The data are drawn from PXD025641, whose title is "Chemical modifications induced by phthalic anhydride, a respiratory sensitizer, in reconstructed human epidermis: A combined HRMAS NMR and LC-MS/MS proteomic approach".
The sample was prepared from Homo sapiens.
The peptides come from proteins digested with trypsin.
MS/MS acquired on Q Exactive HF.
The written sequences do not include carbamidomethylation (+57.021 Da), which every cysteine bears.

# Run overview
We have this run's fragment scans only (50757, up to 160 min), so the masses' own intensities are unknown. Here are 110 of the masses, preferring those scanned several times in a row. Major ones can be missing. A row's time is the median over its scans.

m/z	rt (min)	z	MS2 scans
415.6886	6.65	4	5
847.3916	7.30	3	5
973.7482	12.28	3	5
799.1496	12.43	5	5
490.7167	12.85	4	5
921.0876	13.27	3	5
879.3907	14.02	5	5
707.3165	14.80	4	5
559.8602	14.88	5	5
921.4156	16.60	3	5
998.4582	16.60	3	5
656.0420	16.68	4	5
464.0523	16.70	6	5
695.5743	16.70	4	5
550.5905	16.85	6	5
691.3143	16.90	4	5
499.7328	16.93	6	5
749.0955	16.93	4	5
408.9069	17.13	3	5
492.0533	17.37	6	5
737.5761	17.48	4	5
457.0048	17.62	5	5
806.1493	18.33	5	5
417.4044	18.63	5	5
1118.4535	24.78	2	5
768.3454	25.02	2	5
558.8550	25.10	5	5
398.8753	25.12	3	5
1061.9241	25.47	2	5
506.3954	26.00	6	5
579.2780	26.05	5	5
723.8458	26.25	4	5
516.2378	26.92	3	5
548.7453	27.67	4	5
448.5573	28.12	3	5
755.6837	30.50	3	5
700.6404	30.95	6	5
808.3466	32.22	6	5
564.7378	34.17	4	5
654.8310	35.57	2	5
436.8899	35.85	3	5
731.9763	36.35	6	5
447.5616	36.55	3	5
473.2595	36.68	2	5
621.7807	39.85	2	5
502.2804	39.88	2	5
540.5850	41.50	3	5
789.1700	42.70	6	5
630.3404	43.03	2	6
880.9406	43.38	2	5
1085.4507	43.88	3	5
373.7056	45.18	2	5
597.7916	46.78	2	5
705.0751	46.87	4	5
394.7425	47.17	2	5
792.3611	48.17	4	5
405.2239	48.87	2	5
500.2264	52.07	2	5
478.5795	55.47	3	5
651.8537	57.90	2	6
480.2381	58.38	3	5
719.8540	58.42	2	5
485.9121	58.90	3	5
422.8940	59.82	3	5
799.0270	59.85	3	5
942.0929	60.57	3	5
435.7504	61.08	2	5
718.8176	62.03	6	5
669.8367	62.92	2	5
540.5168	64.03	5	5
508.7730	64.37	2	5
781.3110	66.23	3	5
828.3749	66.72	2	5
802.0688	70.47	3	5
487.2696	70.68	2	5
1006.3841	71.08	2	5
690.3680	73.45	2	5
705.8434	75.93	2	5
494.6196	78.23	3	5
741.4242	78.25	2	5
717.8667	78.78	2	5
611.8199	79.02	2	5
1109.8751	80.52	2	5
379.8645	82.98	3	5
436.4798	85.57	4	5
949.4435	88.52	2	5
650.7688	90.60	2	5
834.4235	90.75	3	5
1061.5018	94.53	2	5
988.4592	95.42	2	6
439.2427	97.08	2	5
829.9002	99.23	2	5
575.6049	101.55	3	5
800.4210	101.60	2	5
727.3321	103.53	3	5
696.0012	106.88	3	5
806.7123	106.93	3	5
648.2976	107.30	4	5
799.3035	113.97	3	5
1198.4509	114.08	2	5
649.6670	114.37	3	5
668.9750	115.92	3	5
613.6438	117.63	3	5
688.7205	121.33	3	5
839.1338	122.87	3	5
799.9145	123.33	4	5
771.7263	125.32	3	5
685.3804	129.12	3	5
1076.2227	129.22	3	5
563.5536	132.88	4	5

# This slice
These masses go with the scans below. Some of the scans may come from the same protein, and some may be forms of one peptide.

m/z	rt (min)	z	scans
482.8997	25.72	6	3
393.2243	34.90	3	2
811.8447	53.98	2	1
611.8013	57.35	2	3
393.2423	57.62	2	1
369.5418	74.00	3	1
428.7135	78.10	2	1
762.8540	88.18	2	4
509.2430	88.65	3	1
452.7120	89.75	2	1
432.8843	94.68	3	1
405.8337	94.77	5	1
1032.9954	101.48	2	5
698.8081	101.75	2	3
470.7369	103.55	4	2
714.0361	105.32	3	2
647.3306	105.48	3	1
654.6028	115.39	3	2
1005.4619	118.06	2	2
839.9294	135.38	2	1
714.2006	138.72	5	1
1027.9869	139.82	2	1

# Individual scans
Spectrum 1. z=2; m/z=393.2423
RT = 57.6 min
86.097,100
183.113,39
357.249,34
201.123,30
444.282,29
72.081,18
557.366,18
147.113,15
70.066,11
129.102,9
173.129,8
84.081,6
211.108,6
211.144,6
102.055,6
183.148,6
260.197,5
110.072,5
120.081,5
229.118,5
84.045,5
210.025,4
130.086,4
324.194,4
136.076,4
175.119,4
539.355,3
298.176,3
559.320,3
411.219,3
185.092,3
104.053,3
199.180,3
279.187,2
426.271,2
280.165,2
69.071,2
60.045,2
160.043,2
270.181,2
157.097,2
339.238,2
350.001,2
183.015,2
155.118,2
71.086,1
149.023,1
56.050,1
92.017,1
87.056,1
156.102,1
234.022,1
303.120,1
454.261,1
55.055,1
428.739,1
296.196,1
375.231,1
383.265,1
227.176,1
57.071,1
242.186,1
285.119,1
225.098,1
Labelled peaks: 147.113 y1 | 260.197 y2 | 357.249 y3 | 444.282 y4 | 557.366 y5 | 279.187 y5(2+) | 229.118 b2 | 129.102 y1-H2O | 130.086 y1-NH3 | 242.186 y2-H2O | 339.238 y3-H2O | 426.271 y4-H2O | 539.355 y5-H2O | 270.181 y5-H2O(2+) | 211.108 b2-H2O | 324.194 b3-H2O | 411.219 b4-H2O | 102.055 a1 | 201.123 a2 | 157.097 internal-SP-CO | 183.148 internal-PL-CO | 185.092 internal-SP | 211.144 internal-PL | 280.165 internal-LSP-H2O | 298.176 internal-LSP | 60.045 immonium S | 70.066 immonium P | 72.081 immonium V | 84.045 immonium E-H2O | 84.081 immonium K-NH3 | 86.097 immonium L/I
Candidate peptides:
* EVLSPLK, 99%

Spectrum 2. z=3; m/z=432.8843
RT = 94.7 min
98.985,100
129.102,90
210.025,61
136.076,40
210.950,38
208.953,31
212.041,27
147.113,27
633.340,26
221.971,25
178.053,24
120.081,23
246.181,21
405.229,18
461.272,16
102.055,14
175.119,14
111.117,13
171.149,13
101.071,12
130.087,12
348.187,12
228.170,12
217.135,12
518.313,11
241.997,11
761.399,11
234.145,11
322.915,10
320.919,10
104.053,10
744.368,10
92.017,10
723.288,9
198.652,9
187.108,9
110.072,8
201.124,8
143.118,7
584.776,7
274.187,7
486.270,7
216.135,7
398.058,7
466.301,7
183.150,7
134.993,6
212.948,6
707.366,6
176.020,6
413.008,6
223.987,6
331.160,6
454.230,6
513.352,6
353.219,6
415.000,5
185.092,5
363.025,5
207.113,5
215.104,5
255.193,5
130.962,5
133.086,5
Labelled peaks: 147.113 y1 | 234.145 y2 | 348.187 y3 | 461.272 y4 | 723.288 b6 | 129.102 y1-H2O | 130.087 y1-NH3 | 216.135 y2-H2O | 331.160 y3-NH3 | 102.055 immonium E
Candidate peptides:
* LKDLEALLNSK with an iron(III) ion in place of three protons (+52.911 Da); the site is not settled, 40%

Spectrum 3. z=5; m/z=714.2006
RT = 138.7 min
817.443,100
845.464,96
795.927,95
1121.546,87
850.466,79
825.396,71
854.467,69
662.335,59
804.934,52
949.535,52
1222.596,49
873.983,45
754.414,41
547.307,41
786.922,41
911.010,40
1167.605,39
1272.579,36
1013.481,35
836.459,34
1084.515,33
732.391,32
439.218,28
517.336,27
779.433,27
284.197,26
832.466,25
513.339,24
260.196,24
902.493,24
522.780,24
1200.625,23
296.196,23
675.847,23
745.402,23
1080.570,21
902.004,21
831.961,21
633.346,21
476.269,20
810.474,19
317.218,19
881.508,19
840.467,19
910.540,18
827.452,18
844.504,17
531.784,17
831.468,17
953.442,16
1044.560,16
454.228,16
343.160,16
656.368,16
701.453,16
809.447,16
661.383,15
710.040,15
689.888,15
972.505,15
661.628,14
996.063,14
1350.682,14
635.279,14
Labelled peaks: 260.196 y2 | 476.269 y4 | 547.307 y5 | 662.335 y6 | 825.396 y7 | 1121.546 y10 | 1222.596 y11 | 1350.682 y12 | 675.847 y12(2+) | 732.391 y13(2+) | 817.443 y15(2+) | 873.983 y16(2+) | 633.346 b13(2+) | 689.888 b14(2+) | 754.414 b15(2+) | 804.934 b16(2+) | 854.467 b17(2+) | 911.010 b18(2+) | 996.063 b20(2+) | 454.228 b5-H2O | 745.402 b15-H2O(2+) | 795.927 b16-H2O(2+) | 845.464 b17-H2O(2+) | 902.004 b18-H2O(2+) | 902.493 b18-NH3(2+) | 284.197 internal-ILG
Candidate peptides:
* ELASALKSALSGHLETVILGLLKTPAQYDASELK, 99%
Another precursor seems to contribute: QIKPYTLMSMVANLLYEK, 3+, precursor 714.72. Ions: 439.218 y3 | 779.433 y6 | 850.466 y7 | 949.535 y8 | 1080.570 y9 | 1167.605 y10

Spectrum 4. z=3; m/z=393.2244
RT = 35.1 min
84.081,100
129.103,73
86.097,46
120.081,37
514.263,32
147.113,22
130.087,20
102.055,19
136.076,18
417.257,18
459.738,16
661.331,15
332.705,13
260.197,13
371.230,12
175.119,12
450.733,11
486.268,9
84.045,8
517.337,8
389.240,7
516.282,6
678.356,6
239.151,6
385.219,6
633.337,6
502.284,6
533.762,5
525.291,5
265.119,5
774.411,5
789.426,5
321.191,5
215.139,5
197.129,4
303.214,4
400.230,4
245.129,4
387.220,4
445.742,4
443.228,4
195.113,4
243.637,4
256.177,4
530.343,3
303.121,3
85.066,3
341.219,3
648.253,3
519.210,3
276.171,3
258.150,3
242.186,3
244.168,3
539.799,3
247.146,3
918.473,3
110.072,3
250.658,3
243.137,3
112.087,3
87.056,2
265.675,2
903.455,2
Labelled peaks: 147.113 y1 | 260.197 y2 | 389.240 y3 | 517.337 y4 | 332.705 y5(2+) | 539.799 y8(2+) | 256.177 b2 | 385.219 b3 | 514.263 b4 | 661.331 b5 | 789.426 b6 | 918.473 b7 | 459.738 b7(2+) | 516.282 b8(2+) | 129.103 y1-H2O | 130.087 y1-NH3 | 242.186 y2-H2O | 371.230 y3-H2O | 250.658 y4-NH3(2+) | 239.151 b2-NH3 | 450.733 b7-H2O(2+) | 486.268 a4 | 633.337 a5 | 387.220 prec-H2O(3+) | 215.139 internal-EL-CO | 243.137 internal-EL | 276.171 internal-FK | 84.045 immonium E-H2O | 84.081 immonium K-NH3 | 86.097 immonium L/I | 102.055 immonium E | 112.087 immonium R-NH3 | 120.081 immonium F
Candidate peptides:
* VREEFKELK, 99%

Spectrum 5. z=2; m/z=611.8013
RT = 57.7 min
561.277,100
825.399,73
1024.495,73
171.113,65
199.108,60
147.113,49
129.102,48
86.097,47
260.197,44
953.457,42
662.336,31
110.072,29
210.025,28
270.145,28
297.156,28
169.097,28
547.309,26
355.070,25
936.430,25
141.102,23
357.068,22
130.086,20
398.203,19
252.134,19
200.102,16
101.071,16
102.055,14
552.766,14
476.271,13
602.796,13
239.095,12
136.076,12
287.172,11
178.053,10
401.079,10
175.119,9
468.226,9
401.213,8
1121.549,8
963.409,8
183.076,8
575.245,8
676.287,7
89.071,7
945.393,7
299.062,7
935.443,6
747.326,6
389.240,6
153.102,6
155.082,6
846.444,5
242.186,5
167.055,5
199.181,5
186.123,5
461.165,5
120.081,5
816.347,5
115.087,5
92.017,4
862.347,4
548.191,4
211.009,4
Against scan 3, the neutral mass is about 2344.38 Da lighter. Shared peaks include scan 3's y2, y4, y5, y6, y7 and y10.
Labelled peaks: 147.113 y1 | 260.197 y2 | 389.240 y3 | 476.271 y4 | 547.309 y5 | 662.336 y6 | 825.399 y7 | 953.457 y8 | 1024.495 y9 | 1121.549 y10 | 199.108 b2 | 270.145 b3 | 398.203 b4 | 676.287 b6 | 747.326 b7 | 963.409 b9 | 129.102 y1-H2O | 130.086 y1-NH3 | 242.186 y2-H2O | 935.443 y8-H2O | 936.430 y8-NH3 | 468.226 y8-H2O(2+) | 552.766 y10-NH3(2+) | 252.134 b3-H2O | 816.347 b8-H2O | 945.393 b9-H2O | 171.113 a2 | 602.796 prec-H2O(2+) | 141.102 internal-PA-CO | 169.097 internal-PA | 200.102 internal-AQ | 297.156 internal-PAQ | 575.245 internal-PAQYD | 86.097 immonium L/I | 101.071 immonium Q | 102.055 immonium E | 136.076 immonium Y
Candidate peptides:
* TPAQYDASELK, 99%

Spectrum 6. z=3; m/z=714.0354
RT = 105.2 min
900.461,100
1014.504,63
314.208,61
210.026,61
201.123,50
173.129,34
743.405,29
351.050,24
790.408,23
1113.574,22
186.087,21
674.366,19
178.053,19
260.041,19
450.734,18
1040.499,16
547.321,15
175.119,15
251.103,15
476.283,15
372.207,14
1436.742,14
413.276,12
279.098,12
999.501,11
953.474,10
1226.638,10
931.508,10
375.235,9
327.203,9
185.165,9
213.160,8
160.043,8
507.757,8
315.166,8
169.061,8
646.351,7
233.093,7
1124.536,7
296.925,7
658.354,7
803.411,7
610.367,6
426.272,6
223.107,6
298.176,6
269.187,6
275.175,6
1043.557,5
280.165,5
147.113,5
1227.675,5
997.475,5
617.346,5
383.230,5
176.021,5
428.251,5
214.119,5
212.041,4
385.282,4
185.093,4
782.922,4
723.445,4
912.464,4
Labelled peaks: 175.119 y1 | 375.235 y3 | 476.283 y4 | 547.321 y5 | 790.408 y7 | 953.474 y8 | 1040.499 y9 | 1436.742 y13 | 782.922 y14(2+) | 931.508 y17(2+) | 279.098 b2 | 658.354 y6-NH3 | 251.103 a2
Candidate peptides:
* YDPSLKPLSVSYDQATSLR, 99%

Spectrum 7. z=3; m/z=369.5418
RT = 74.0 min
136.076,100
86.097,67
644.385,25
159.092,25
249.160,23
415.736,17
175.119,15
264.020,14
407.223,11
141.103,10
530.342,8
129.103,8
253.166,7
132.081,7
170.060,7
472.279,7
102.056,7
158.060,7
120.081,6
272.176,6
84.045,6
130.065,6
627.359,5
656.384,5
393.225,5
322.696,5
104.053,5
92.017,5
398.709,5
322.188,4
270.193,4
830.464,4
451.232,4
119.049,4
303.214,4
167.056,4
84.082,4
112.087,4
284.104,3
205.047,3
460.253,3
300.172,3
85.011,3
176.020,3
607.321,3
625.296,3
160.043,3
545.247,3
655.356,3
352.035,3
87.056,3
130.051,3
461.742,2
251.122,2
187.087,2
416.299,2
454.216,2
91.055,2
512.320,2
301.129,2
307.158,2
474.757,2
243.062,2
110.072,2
Labelled peaks: 175.119 y1 | 303.214 y2 | 416.299 y3 | 530.342 y4 | 644.385 y5 | 322.696 y5(2+) | 830.464 y6 | 415.736 y6(2+) | 472.279 y7(2+) | 627.359 y5-NH3 | 407.223 y6-NH3(2+) | 249.160 a2 | 272.176 internal-LW-CO | 300.172 internal-LW | 301.129 internal-WN | 84.082 immonium K-NH3 | 86.097 immonium L/I | 87.056 immonium N | 112.087 immonium R-NH3 | 136.076 immonium Y | 159.092 immonium W
Candidate peptides:
* YLWNNIKR, 99%

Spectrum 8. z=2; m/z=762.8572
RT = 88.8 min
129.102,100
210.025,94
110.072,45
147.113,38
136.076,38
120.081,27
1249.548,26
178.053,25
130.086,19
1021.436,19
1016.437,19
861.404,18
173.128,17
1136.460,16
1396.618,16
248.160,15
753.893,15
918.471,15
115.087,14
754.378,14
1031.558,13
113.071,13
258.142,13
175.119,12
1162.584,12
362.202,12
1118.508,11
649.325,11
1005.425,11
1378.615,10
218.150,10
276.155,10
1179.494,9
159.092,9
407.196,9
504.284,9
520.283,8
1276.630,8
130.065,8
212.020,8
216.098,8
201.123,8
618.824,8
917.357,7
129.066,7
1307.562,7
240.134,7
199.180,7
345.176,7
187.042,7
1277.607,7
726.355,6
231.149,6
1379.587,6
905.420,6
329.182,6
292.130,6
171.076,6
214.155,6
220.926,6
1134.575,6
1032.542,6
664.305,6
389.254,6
Labelled peaks: 147.113 y1 | 276.155 y2 | 407.196 y3 | 520.283 y4 | 649.325 y5 | 861.404 y7 | 1021.436 y8 | 1136.460 y9 | 1396.618 y11 | 389.254 b3 | 504.284 b4 | 664.305 b5 | 1005.425 b8 | 1118.508 b9 | 1249.548 b10 | 1378.615 b11 | 129.102 y1-H2O | 130.086 y1-NH3 | 258.142 y2-H2O | 1379.587 y11-NH3 | 120.081 immonium F
Candidate peptides:
* KFLDCPDELMEK, 99%

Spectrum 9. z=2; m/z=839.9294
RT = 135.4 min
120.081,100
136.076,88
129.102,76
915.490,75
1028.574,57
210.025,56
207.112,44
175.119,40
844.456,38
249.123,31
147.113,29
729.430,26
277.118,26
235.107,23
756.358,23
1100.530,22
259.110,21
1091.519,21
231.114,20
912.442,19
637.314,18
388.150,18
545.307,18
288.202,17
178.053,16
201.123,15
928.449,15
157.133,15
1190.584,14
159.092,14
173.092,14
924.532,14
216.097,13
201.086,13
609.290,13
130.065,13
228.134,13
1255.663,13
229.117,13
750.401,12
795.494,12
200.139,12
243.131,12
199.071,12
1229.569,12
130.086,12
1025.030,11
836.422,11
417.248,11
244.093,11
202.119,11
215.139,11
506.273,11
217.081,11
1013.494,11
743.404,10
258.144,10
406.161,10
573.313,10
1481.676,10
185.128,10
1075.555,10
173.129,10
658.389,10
Labelled peaks: 175.119 y1 | 288.202 y2 | 417.248 y3 | 545.307 y4 | 658.389 y5 | 729.430 y6 | 844.456 y7 | 915.490 y8 | 1028.574 y9 | 277.118 b2 | 406.161 b3 | 506.273 y9-NH3(2+) | 259.110 b2-H2O | 388.150 b3-H2O | 249.123 a2 | 120.081 immonium F
Candidate peptides:
* EFESRLADALQELR at M+2, 90%

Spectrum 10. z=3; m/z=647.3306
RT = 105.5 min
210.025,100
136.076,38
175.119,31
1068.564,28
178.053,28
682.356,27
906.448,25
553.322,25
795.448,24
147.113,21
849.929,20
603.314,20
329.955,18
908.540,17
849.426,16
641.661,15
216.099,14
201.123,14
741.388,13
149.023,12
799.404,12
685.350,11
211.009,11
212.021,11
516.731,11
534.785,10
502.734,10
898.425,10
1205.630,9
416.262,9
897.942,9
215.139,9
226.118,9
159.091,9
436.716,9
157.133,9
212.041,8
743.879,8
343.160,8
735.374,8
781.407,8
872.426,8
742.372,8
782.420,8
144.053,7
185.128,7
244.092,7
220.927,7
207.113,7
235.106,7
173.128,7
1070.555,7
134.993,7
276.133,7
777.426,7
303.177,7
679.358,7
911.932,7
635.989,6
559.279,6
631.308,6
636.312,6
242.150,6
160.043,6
Labelled peaks: 175.119 y1 | 303.177 y2 | 416.262 y3 | 553.322 y4 | 795.448 y6 | 908.540 y7 | 1068.564 y8 | 534.785 y8(2+) | 1205.630 y9 | 603.314 y9(2+) | 741.388 y11(2+) | 849.426 y13(2+) | 906.448 y14(2+) | 735.374 b6 | 872.426 b7 | 436.716 b7(2+) | 516.731 b8(2+) | 897.942 y14-NH3(2+) | 226.118 b2-NH3 | 641.661 prec-NH3(3+) | 216.099 internal-NT | 242.150 internal-LQ | 136.076 immonium Y | 849.929 y13(2+) 13C
Candidate peptides:
* KNTDLYHCLLEHLQR, 99%

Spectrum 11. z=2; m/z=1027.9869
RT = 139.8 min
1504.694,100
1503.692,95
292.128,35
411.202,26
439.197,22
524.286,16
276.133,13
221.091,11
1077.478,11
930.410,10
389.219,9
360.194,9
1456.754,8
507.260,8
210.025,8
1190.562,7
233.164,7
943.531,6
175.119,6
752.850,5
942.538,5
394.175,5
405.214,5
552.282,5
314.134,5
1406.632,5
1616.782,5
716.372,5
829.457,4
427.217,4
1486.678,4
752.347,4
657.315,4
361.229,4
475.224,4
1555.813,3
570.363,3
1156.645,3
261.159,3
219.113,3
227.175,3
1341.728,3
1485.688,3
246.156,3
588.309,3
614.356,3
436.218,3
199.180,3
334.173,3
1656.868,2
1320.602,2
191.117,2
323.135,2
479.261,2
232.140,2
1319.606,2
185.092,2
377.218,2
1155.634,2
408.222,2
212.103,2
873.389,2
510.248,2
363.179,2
Labelled peaks: 175.119 y1 | 232.140 y2 | 363.179 y3 | 510.248 y4 | 657.315 y5 | 873.389 y7 | 930.410 y8 | 1077.478 y9 | 1190.562 y10 | 1319.606 y11 | 1406.632 y12 | 1503.692 y13 | 752.347 y13(2+) | 1616.782 y14 | 221.091 b2 | 292.128 b3 | 439.197 b4 | 552.282 b5 | 1485.688 y13-H2O | 411.202 a4 | 524.286 a5 | 185.092 internal-PS | 191.117 internal-AF-CO | 219.113 internal-AF | 233.164 internal-FI-CO | 261.159 internal-FI | 276.133 internal-GAF | 314.134 internal-PSE | 389.219 internal-GAFI | 405.214 internal-LFGS | 427.217 internal-IPSE | 752.850 y13(2+) 13C | 1320.602 y11 13C | 1504.694 y13 13C
Candidate peptides:
* YGAFIPSELFGSEFFMGR, 99%

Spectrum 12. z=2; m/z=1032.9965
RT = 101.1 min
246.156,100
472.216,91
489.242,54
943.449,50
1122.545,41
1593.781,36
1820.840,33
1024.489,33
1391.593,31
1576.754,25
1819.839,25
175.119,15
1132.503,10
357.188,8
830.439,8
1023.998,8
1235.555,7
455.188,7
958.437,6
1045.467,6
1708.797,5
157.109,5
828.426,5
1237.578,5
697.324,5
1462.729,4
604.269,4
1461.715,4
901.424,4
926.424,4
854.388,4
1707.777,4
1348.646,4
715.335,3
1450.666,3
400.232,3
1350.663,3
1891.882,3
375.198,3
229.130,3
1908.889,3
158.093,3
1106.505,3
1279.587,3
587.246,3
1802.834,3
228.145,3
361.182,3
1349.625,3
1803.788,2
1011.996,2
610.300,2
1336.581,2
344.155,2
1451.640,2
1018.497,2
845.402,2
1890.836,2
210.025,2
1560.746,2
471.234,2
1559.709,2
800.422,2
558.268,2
Labelled peaks: 175.119 y1 | 246.156 y2 | 361.182 y3 | 489.242 y4 | 604.269 y5 | 830.439 y7 | 1122.545 y9 | 1237.578 y10 | 1350.663 y11 | 1593.781 y14 | 1708.797 y15 | 1908.889 y17 | 228.145 b2 | 357.188 b3 | 472.216 b4 | 715.335 b7 | 828.426 b8 | 943.449 b9 | 1106.505 b10 | 1235.555 b11 | 1348.646 b12 | 1461.715 b13 | 1576.754 b14 | 1819.839 b16 | 157.109 y1-H2O | 158.093 y1-NH3 | 229.130 y2-NH3 | 344.155 y3-NH3 | 471.234 y4-H2O | 587.246 y5-NH3 | 1820.840 y16-NH3 | 455.188 b4-NH3 | 697.324 b7-H2O | 926.424 b9-NH3 | 1559.709 b14-NH3 | 901.424 b16-H2O(2+) | 800.422 a8 | 1023.998 prec-H2O(2+) | 1024.489 prec-NH3(2+) | 1462.729 b13 13C
Candidate peptides:
* RAEDGSVIDYELIDQDAR, 99%

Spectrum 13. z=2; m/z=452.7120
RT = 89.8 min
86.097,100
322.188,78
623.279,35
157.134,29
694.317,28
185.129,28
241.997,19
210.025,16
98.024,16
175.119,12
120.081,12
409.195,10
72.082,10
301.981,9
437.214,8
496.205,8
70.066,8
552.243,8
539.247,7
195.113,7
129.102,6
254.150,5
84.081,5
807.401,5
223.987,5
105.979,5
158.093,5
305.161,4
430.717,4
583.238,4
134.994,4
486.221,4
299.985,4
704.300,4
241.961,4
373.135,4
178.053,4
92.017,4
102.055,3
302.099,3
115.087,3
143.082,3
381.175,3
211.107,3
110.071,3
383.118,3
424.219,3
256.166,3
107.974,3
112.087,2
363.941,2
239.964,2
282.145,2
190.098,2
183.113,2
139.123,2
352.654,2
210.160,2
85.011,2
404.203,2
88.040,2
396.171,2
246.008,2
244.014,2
Labelled peaks: 175.119 y1 | 322.188 y2 | 437.214 y3 | 381.175 b4 | 583.238 b6 | 158.093 y1-NH3 | 305.161 y2-NH3 | 88.040 a1 | 282.145 internal-PPS | 70.066 immonium P | 112.087 immonium R-NH3 | 120.081 immonium F
Candidate peptides:
* DAPPSDFR, 95%

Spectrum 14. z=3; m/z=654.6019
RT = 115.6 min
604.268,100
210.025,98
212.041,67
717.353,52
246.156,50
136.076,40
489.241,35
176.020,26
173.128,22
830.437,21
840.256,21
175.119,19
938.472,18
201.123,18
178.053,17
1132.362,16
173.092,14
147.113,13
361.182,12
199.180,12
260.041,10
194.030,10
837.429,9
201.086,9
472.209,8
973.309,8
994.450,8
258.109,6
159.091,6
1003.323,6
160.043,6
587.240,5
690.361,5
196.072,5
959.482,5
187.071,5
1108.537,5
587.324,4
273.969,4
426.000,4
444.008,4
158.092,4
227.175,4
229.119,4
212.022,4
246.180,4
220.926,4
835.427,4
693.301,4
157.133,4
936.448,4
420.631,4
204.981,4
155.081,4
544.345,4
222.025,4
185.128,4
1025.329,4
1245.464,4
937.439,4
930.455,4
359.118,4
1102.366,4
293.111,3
Compared with scan 12, this peptide measures about 103.19 Da lighter. The peaks in common include that scan's y1, y2, y3, y4, y5 and y7. Moved by the same mass: that scan's b9 to 840.256 (b8 here), b10 to 1003.323 (b9 here), b11 to 1132.362 (b10 here).
Labelled peaks: 175.119 y1 | 246.156 y2 | 361.182 y3 | 489.241 y4 | 604.268 y5 | 717.353 y6 | 830.437 y7 | 959.482 y8 | 201.086 b2 | 840.256 b8 | 1003.323 b9 | 1132.362 b10 | 158.092 y1-NH3 | 472.209 y4-NH3 | 587.240 y5-NH3 | 173.092 a2 | 187.071 internal-DA | 199.180 internal-LI-CO | 201.123 internal-ID-CO | 227.175 internal-LI | 229.119 internal-ID | 293.111 internal-YE | 359.118 internal-DQD | 136.076 immonium Y
Candidate peptides:
* AEDGSVIDYELIDQDAR + an iron(III) ion in place of three protons (+52.911 Da) (site open), 90%

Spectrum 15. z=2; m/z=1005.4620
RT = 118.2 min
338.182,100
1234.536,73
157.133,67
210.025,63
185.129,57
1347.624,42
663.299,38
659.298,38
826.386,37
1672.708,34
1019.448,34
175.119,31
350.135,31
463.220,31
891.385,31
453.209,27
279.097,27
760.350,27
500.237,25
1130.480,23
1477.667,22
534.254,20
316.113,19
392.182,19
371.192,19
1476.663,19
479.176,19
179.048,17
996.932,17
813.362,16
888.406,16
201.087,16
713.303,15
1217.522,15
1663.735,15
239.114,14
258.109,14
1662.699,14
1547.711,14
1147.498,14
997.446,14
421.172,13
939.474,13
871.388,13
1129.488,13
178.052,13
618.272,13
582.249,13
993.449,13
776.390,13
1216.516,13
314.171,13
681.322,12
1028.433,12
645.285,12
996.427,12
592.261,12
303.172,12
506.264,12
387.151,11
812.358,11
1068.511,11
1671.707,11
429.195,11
Labelled peaks: -
Candidate peptides: unidentified

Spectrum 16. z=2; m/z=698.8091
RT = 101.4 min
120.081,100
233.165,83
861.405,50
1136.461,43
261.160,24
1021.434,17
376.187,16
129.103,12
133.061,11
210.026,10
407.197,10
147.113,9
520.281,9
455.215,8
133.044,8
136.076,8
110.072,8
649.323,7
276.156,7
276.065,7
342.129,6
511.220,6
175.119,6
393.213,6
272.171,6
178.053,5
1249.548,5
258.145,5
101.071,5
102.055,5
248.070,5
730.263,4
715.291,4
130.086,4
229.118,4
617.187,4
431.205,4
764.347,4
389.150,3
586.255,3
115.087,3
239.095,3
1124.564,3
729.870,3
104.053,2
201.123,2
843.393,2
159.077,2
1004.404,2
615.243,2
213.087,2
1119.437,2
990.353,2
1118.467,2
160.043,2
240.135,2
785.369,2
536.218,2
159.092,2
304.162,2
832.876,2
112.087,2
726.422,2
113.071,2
Against scan 8, this peptide measures about 128.10 Da lighter. The peaks in common include that scan's y1, y2, y3, y4, y5, y7, y8 and y9. Shifted by that mass: that scan's b3 to 261.160 (b2 here), b4 to 376.187 (b3 here), b5 to 536.218 (b4 here).
Labelled peaks: 147.113 y1 | 276.156 y2 | 407.197 y3 | 520.281 y4 | 649.323 y5 | 764.347 y6 | 861.405 y7 | 431.205 y7(2+) | 1021.434 y8 | 511.220 y8(2+) | 1136.461 y9 | 1249.548 y10 | 261.160 b2 | 376.187 b3 | 536.218 b4 | 129.103 y1-H2O | 130.086 y1-NH3 | 258.145 y2-H2O | 843.393 y7-H2O | 1004.404 y8-NH3 | 1119.437 y9-NH3 | 233.165 a2 | 201.123 internal-LD-CO | 213.087 internal-PD | 229.118 internal-LD | 248.070 internal-DC-CO | 276.065 internal-DC | 342.129 internal-PDE | 389.150 internal-LDC | 455.215 internal-PDEL | 586.255 internal-PDELM | 102.055 immonium E | 104.053 immonium M | 120.081 immonium F | 133.044 immonium C(cam)
Candidate peptides:
* FLDCPDELMEK, 99%

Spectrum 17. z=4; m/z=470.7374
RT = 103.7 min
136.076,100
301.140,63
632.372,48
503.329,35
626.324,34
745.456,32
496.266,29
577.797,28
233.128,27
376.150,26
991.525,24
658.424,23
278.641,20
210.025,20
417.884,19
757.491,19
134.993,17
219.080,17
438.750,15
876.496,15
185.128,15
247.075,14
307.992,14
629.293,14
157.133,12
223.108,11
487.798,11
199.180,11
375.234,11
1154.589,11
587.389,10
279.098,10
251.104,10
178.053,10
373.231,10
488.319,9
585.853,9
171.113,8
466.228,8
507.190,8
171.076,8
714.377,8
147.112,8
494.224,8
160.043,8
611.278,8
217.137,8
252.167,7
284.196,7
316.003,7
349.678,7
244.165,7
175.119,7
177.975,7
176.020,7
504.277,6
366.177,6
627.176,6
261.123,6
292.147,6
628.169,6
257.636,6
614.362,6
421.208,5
Labelled peaks: 147.112 y1 | 503.329 y4 | 252.167 y4(2+) | 632.372 y5 | 745.456 y6 | 373.231 y6(2+) | 876.496 y7 | 438.750 y7(2+) | 991.525 y8 | 496.266 y8(2+) | 1154.589 y9 | 577.797 y9(2+) | 626.324 y10(2+) | 417.884 y10(3+) | 629.293 b5 | 614.362 y5-H2O | 611.278 b5-H2O | 219.080 internal-DM-CO | 223.108 internal-SY-CO | 233.128 internal-PY-CO | 247.075 internal-DM | 251.104 internal-SY | 261.123 internal-PY | 279.098 internal-YD | 376.150 internal-PYD | 466.228 internal-KSYS | 507.190 internal-PYDM | 136.076 immonium Y
Candidate peptides:
* YKSYSPYDMLESIRK, 99%

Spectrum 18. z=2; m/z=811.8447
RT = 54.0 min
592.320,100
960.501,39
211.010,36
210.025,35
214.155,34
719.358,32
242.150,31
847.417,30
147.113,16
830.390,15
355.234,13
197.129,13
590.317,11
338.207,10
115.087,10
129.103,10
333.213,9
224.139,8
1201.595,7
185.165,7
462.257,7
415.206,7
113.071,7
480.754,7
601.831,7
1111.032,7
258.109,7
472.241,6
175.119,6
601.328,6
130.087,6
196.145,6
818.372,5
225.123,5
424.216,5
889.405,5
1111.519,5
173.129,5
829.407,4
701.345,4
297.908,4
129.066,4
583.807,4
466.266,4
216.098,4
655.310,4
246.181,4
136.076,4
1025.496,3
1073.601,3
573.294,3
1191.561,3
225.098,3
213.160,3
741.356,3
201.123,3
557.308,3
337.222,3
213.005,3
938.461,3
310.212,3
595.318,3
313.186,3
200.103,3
Labelled peaks: -
Candidate peptides: unknown

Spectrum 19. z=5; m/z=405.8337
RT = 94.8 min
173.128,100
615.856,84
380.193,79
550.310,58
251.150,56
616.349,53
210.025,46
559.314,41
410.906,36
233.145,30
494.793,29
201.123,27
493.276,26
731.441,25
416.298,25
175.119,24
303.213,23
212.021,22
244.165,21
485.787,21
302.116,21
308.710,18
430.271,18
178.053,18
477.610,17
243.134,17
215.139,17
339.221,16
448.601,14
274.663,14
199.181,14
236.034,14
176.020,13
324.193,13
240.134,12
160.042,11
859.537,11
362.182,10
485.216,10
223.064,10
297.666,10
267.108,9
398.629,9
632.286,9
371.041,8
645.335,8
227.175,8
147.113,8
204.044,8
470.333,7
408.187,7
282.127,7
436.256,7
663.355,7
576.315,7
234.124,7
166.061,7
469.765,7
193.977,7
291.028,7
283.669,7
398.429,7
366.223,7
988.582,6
Labelled peaks: 175.119 y1 | 303.213 y2 | 416.298 y3 | 308.710 y5(2+) | 731.441 y6 | 366.223 y6(2+) | 859.537 y7 | 430.271 y7(2+) | 988.582 y8 | 494.793 y8(2+) | 559.314 y9(2+) | 615.856 y10(2+) | 410.906 y10(3+) | 448.601 y11(3+) | 477.610 y12(3+) | 251.150 b2 | 380.193 b3 | 493.276 b4 | 297.666 b5(2+) | 485.787 y8-H2O(2+) | 550.310 y9-H2O(2+) | 362.182 b3-H2O | 576.315 b5-H2O | 173.128 internal-SL-CO | 199.181 internal-LL-CO | 201.123 internal-SL | 215.139 internal-LT | 227.175 internal-LL | 243.134 internal-EL | 267.108 internal-HE
Candidate peptides:
* LHELTSLLEEKDSLIKR at M+1, 99%

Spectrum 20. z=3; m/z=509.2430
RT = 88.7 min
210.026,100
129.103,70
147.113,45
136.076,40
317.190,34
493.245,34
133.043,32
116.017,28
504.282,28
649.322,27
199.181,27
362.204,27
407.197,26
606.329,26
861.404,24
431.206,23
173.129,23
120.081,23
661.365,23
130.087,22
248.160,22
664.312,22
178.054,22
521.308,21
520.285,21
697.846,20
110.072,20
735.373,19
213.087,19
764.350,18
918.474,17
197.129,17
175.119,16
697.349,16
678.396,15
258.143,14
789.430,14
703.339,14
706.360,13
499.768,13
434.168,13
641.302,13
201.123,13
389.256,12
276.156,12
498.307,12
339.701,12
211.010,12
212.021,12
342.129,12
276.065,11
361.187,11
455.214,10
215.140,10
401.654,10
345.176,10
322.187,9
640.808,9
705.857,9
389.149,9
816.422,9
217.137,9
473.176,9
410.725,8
Labelled peaks: 147.113 y1 | 276.156 y2 | 407.197 y3 | 520.285 y4 | 649.322 y5 | 764.350 y6 | 861.404 y7 | 431.206 y7(2+) | 389.256 b3 | 504.282 b4 | 664.312 b5 | 129.103 y1-H2O | 130.087 y1-NH3 | 258.143 y2-H2O | 342.129 internal-PDE | 389.149 internal-LDC | 455.214 internal-PDEL | 120.081 immonium F | 133.043 immonium C(cam)
Candidate peptides:
* KFLDCPDELMEK at M+1, 99%

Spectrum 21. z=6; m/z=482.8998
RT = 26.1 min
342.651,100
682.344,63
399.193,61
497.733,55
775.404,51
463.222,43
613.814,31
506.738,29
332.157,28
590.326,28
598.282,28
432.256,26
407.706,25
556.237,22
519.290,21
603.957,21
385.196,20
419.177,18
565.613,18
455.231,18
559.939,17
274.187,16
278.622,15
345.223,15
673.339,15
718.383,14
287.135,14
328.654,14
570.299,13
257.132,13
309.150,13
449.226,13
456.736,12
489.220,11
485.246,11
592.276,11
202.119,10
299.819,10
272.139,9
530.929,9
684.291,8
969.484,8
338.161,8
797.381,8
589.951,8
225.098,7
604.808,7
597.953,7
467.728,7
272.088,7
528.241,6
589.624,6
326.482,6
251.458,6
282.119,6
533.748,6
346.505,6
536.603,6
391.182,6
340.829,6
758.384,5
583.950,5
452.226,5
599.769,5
Labelled peaks: -
Candidate peptides: unidentified

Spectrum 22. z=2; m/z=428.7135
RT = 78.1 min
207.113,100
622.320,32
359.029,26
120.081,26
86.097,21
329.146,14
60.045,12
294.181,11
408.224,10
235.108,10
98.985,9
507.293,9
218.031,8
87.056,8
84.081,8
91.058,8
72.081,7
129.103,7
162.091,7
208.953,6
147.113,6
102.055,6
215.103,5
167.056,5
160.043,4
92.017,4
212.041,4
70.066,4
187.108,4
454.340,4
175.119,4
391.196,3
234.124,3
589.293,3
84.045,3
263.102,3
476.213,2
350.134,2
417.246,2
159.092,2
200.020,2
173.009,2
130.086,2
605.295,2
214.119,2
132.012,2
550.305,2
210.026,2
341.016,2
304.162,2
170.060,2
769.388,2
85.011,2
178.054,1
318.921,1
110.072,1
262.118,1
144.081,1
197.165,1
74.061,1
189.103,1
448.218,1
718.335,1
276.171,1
Labelled peaks: 147.113 y1 | 294.181 y2 | 408.224 y3 | 507.293 y4 | 622.320 y5 | 769.388 y6 | 235.108 b2 | 350.134 b3 | 129.103 y1-H2O | 130.086 y1-NH3 | 276.171 y2-H2O | 391.196 y3-NH3 | 605.295 y5-NH3 | 60.045 a1 | 207.113 a2 | 187.108 internal-DV-CO | 214.119 internal-VN | 215.103 internal-DV | 234.124 internal-NF-CO | 262.118 internal-NF | 263.102 internal-FD | 329.146 internal-DVN | 476.213 internal-FDVN | 72.081 immonium V | 84.081 immonium K-NH3 | 87.056 immonium N | 120.081 immonium F
Candidate peptides:
* SFDVNFK, 99%
Another precursor seems to contribute: KLVIIEGDLER, 3+, precursor 428.92. Ions: 175.119 y1 | 304.162 y2 | 417.246 y3 | 454.340 b4 | 589.293 y5 | 718.335 y6

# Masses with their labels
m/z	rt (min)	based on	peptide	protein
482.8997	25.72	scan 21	unlabelled	-
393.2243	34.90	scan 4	VREEFKELK	LMNA
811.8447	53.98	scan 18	unlabelled	-
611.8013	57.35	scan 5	TPAQYDASELK	ANXA2 (or a close relative)
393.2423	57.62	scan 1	EVLSPLK	POF1B
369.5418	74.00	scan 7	YLWNNIKR	CAPNS1
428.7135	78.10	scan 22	SFDVNFK	SDR16C5
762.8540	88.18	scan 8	KFLDCPDELMEK	SDR16C5
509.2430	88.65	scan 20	KFLDCPDELMEK at M+1	SDR16C5
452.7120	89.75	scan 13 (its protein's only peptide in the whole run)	DAPPSDFR	RBM6 (rests on one peptide)
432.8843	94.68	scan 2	LKDLEALLNSK, carrying an iron(III) ion in place of three protons (+52.911 Da) at an undetermined site (only a guess)	LMNA, if the peptide is right
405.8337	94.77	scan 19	LHELTSLLEEKDSLIKR at M+1	POF1B
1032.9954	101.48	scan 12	RAEDGSVIDYELIDQDAR	ANXA2
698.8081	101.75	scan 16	FLDCPDELMEK	SDR16C5
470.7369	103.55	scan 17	YKSYSPYDMLESIRK	ANXA2 (or a close relative)
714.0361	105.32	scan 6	YDPSLKPLSVSYDQATSLR	CA2
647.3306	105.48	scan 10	KNTDLYHCLLEHLQR	POF1B
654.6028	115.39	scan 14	AEDGSVIDYELIDQDAR plus an iron(III) ion in place of three protons (+52.911 Da), site not determined	ANXA2
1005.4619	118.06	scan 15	unlabelled	-
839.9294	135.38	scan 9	EFESRLADALQELR at M+2	LMNA
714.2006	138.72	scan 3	ELASALKSALSGHLETVILGLLKTPAQYDASELK	ANXA2 (or a close relative)
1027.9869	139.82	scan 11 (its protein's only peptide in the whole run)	YGAFIPSELFGSEFFMGR	PLA2G4E (rests on one peptide)

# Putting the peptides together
- Scans 1, 10 and 19: 3 peptides of Protein POF1B (POF1B, Q8WVV4). These scans cover residues 73-79, 267-281 and 503-519 of its 589 residues.
- Scans 3, 5, 12, 14 and 17: 5 peptides of Annexin A2 (ANXA2, P07355). These scans cover residues 82-115, 179-196 and 232-246 of its 339 residues. 3 of the peptides could also come from a close relative.
- Scans 4 and 9: 2 peptides of Prelamin-A/C (LMNA, P02545). These scans cover residues 109-117 and 236-249 of its 664 residues. Scan 2 may belong here too.
- Scans 8, 16, 20 and 22: 3 peptides of Epidermal retinol dehydrogenase 2 (SDR16C5, Q8N3Y7). These scans cover residues 133-151 of its 309 residues.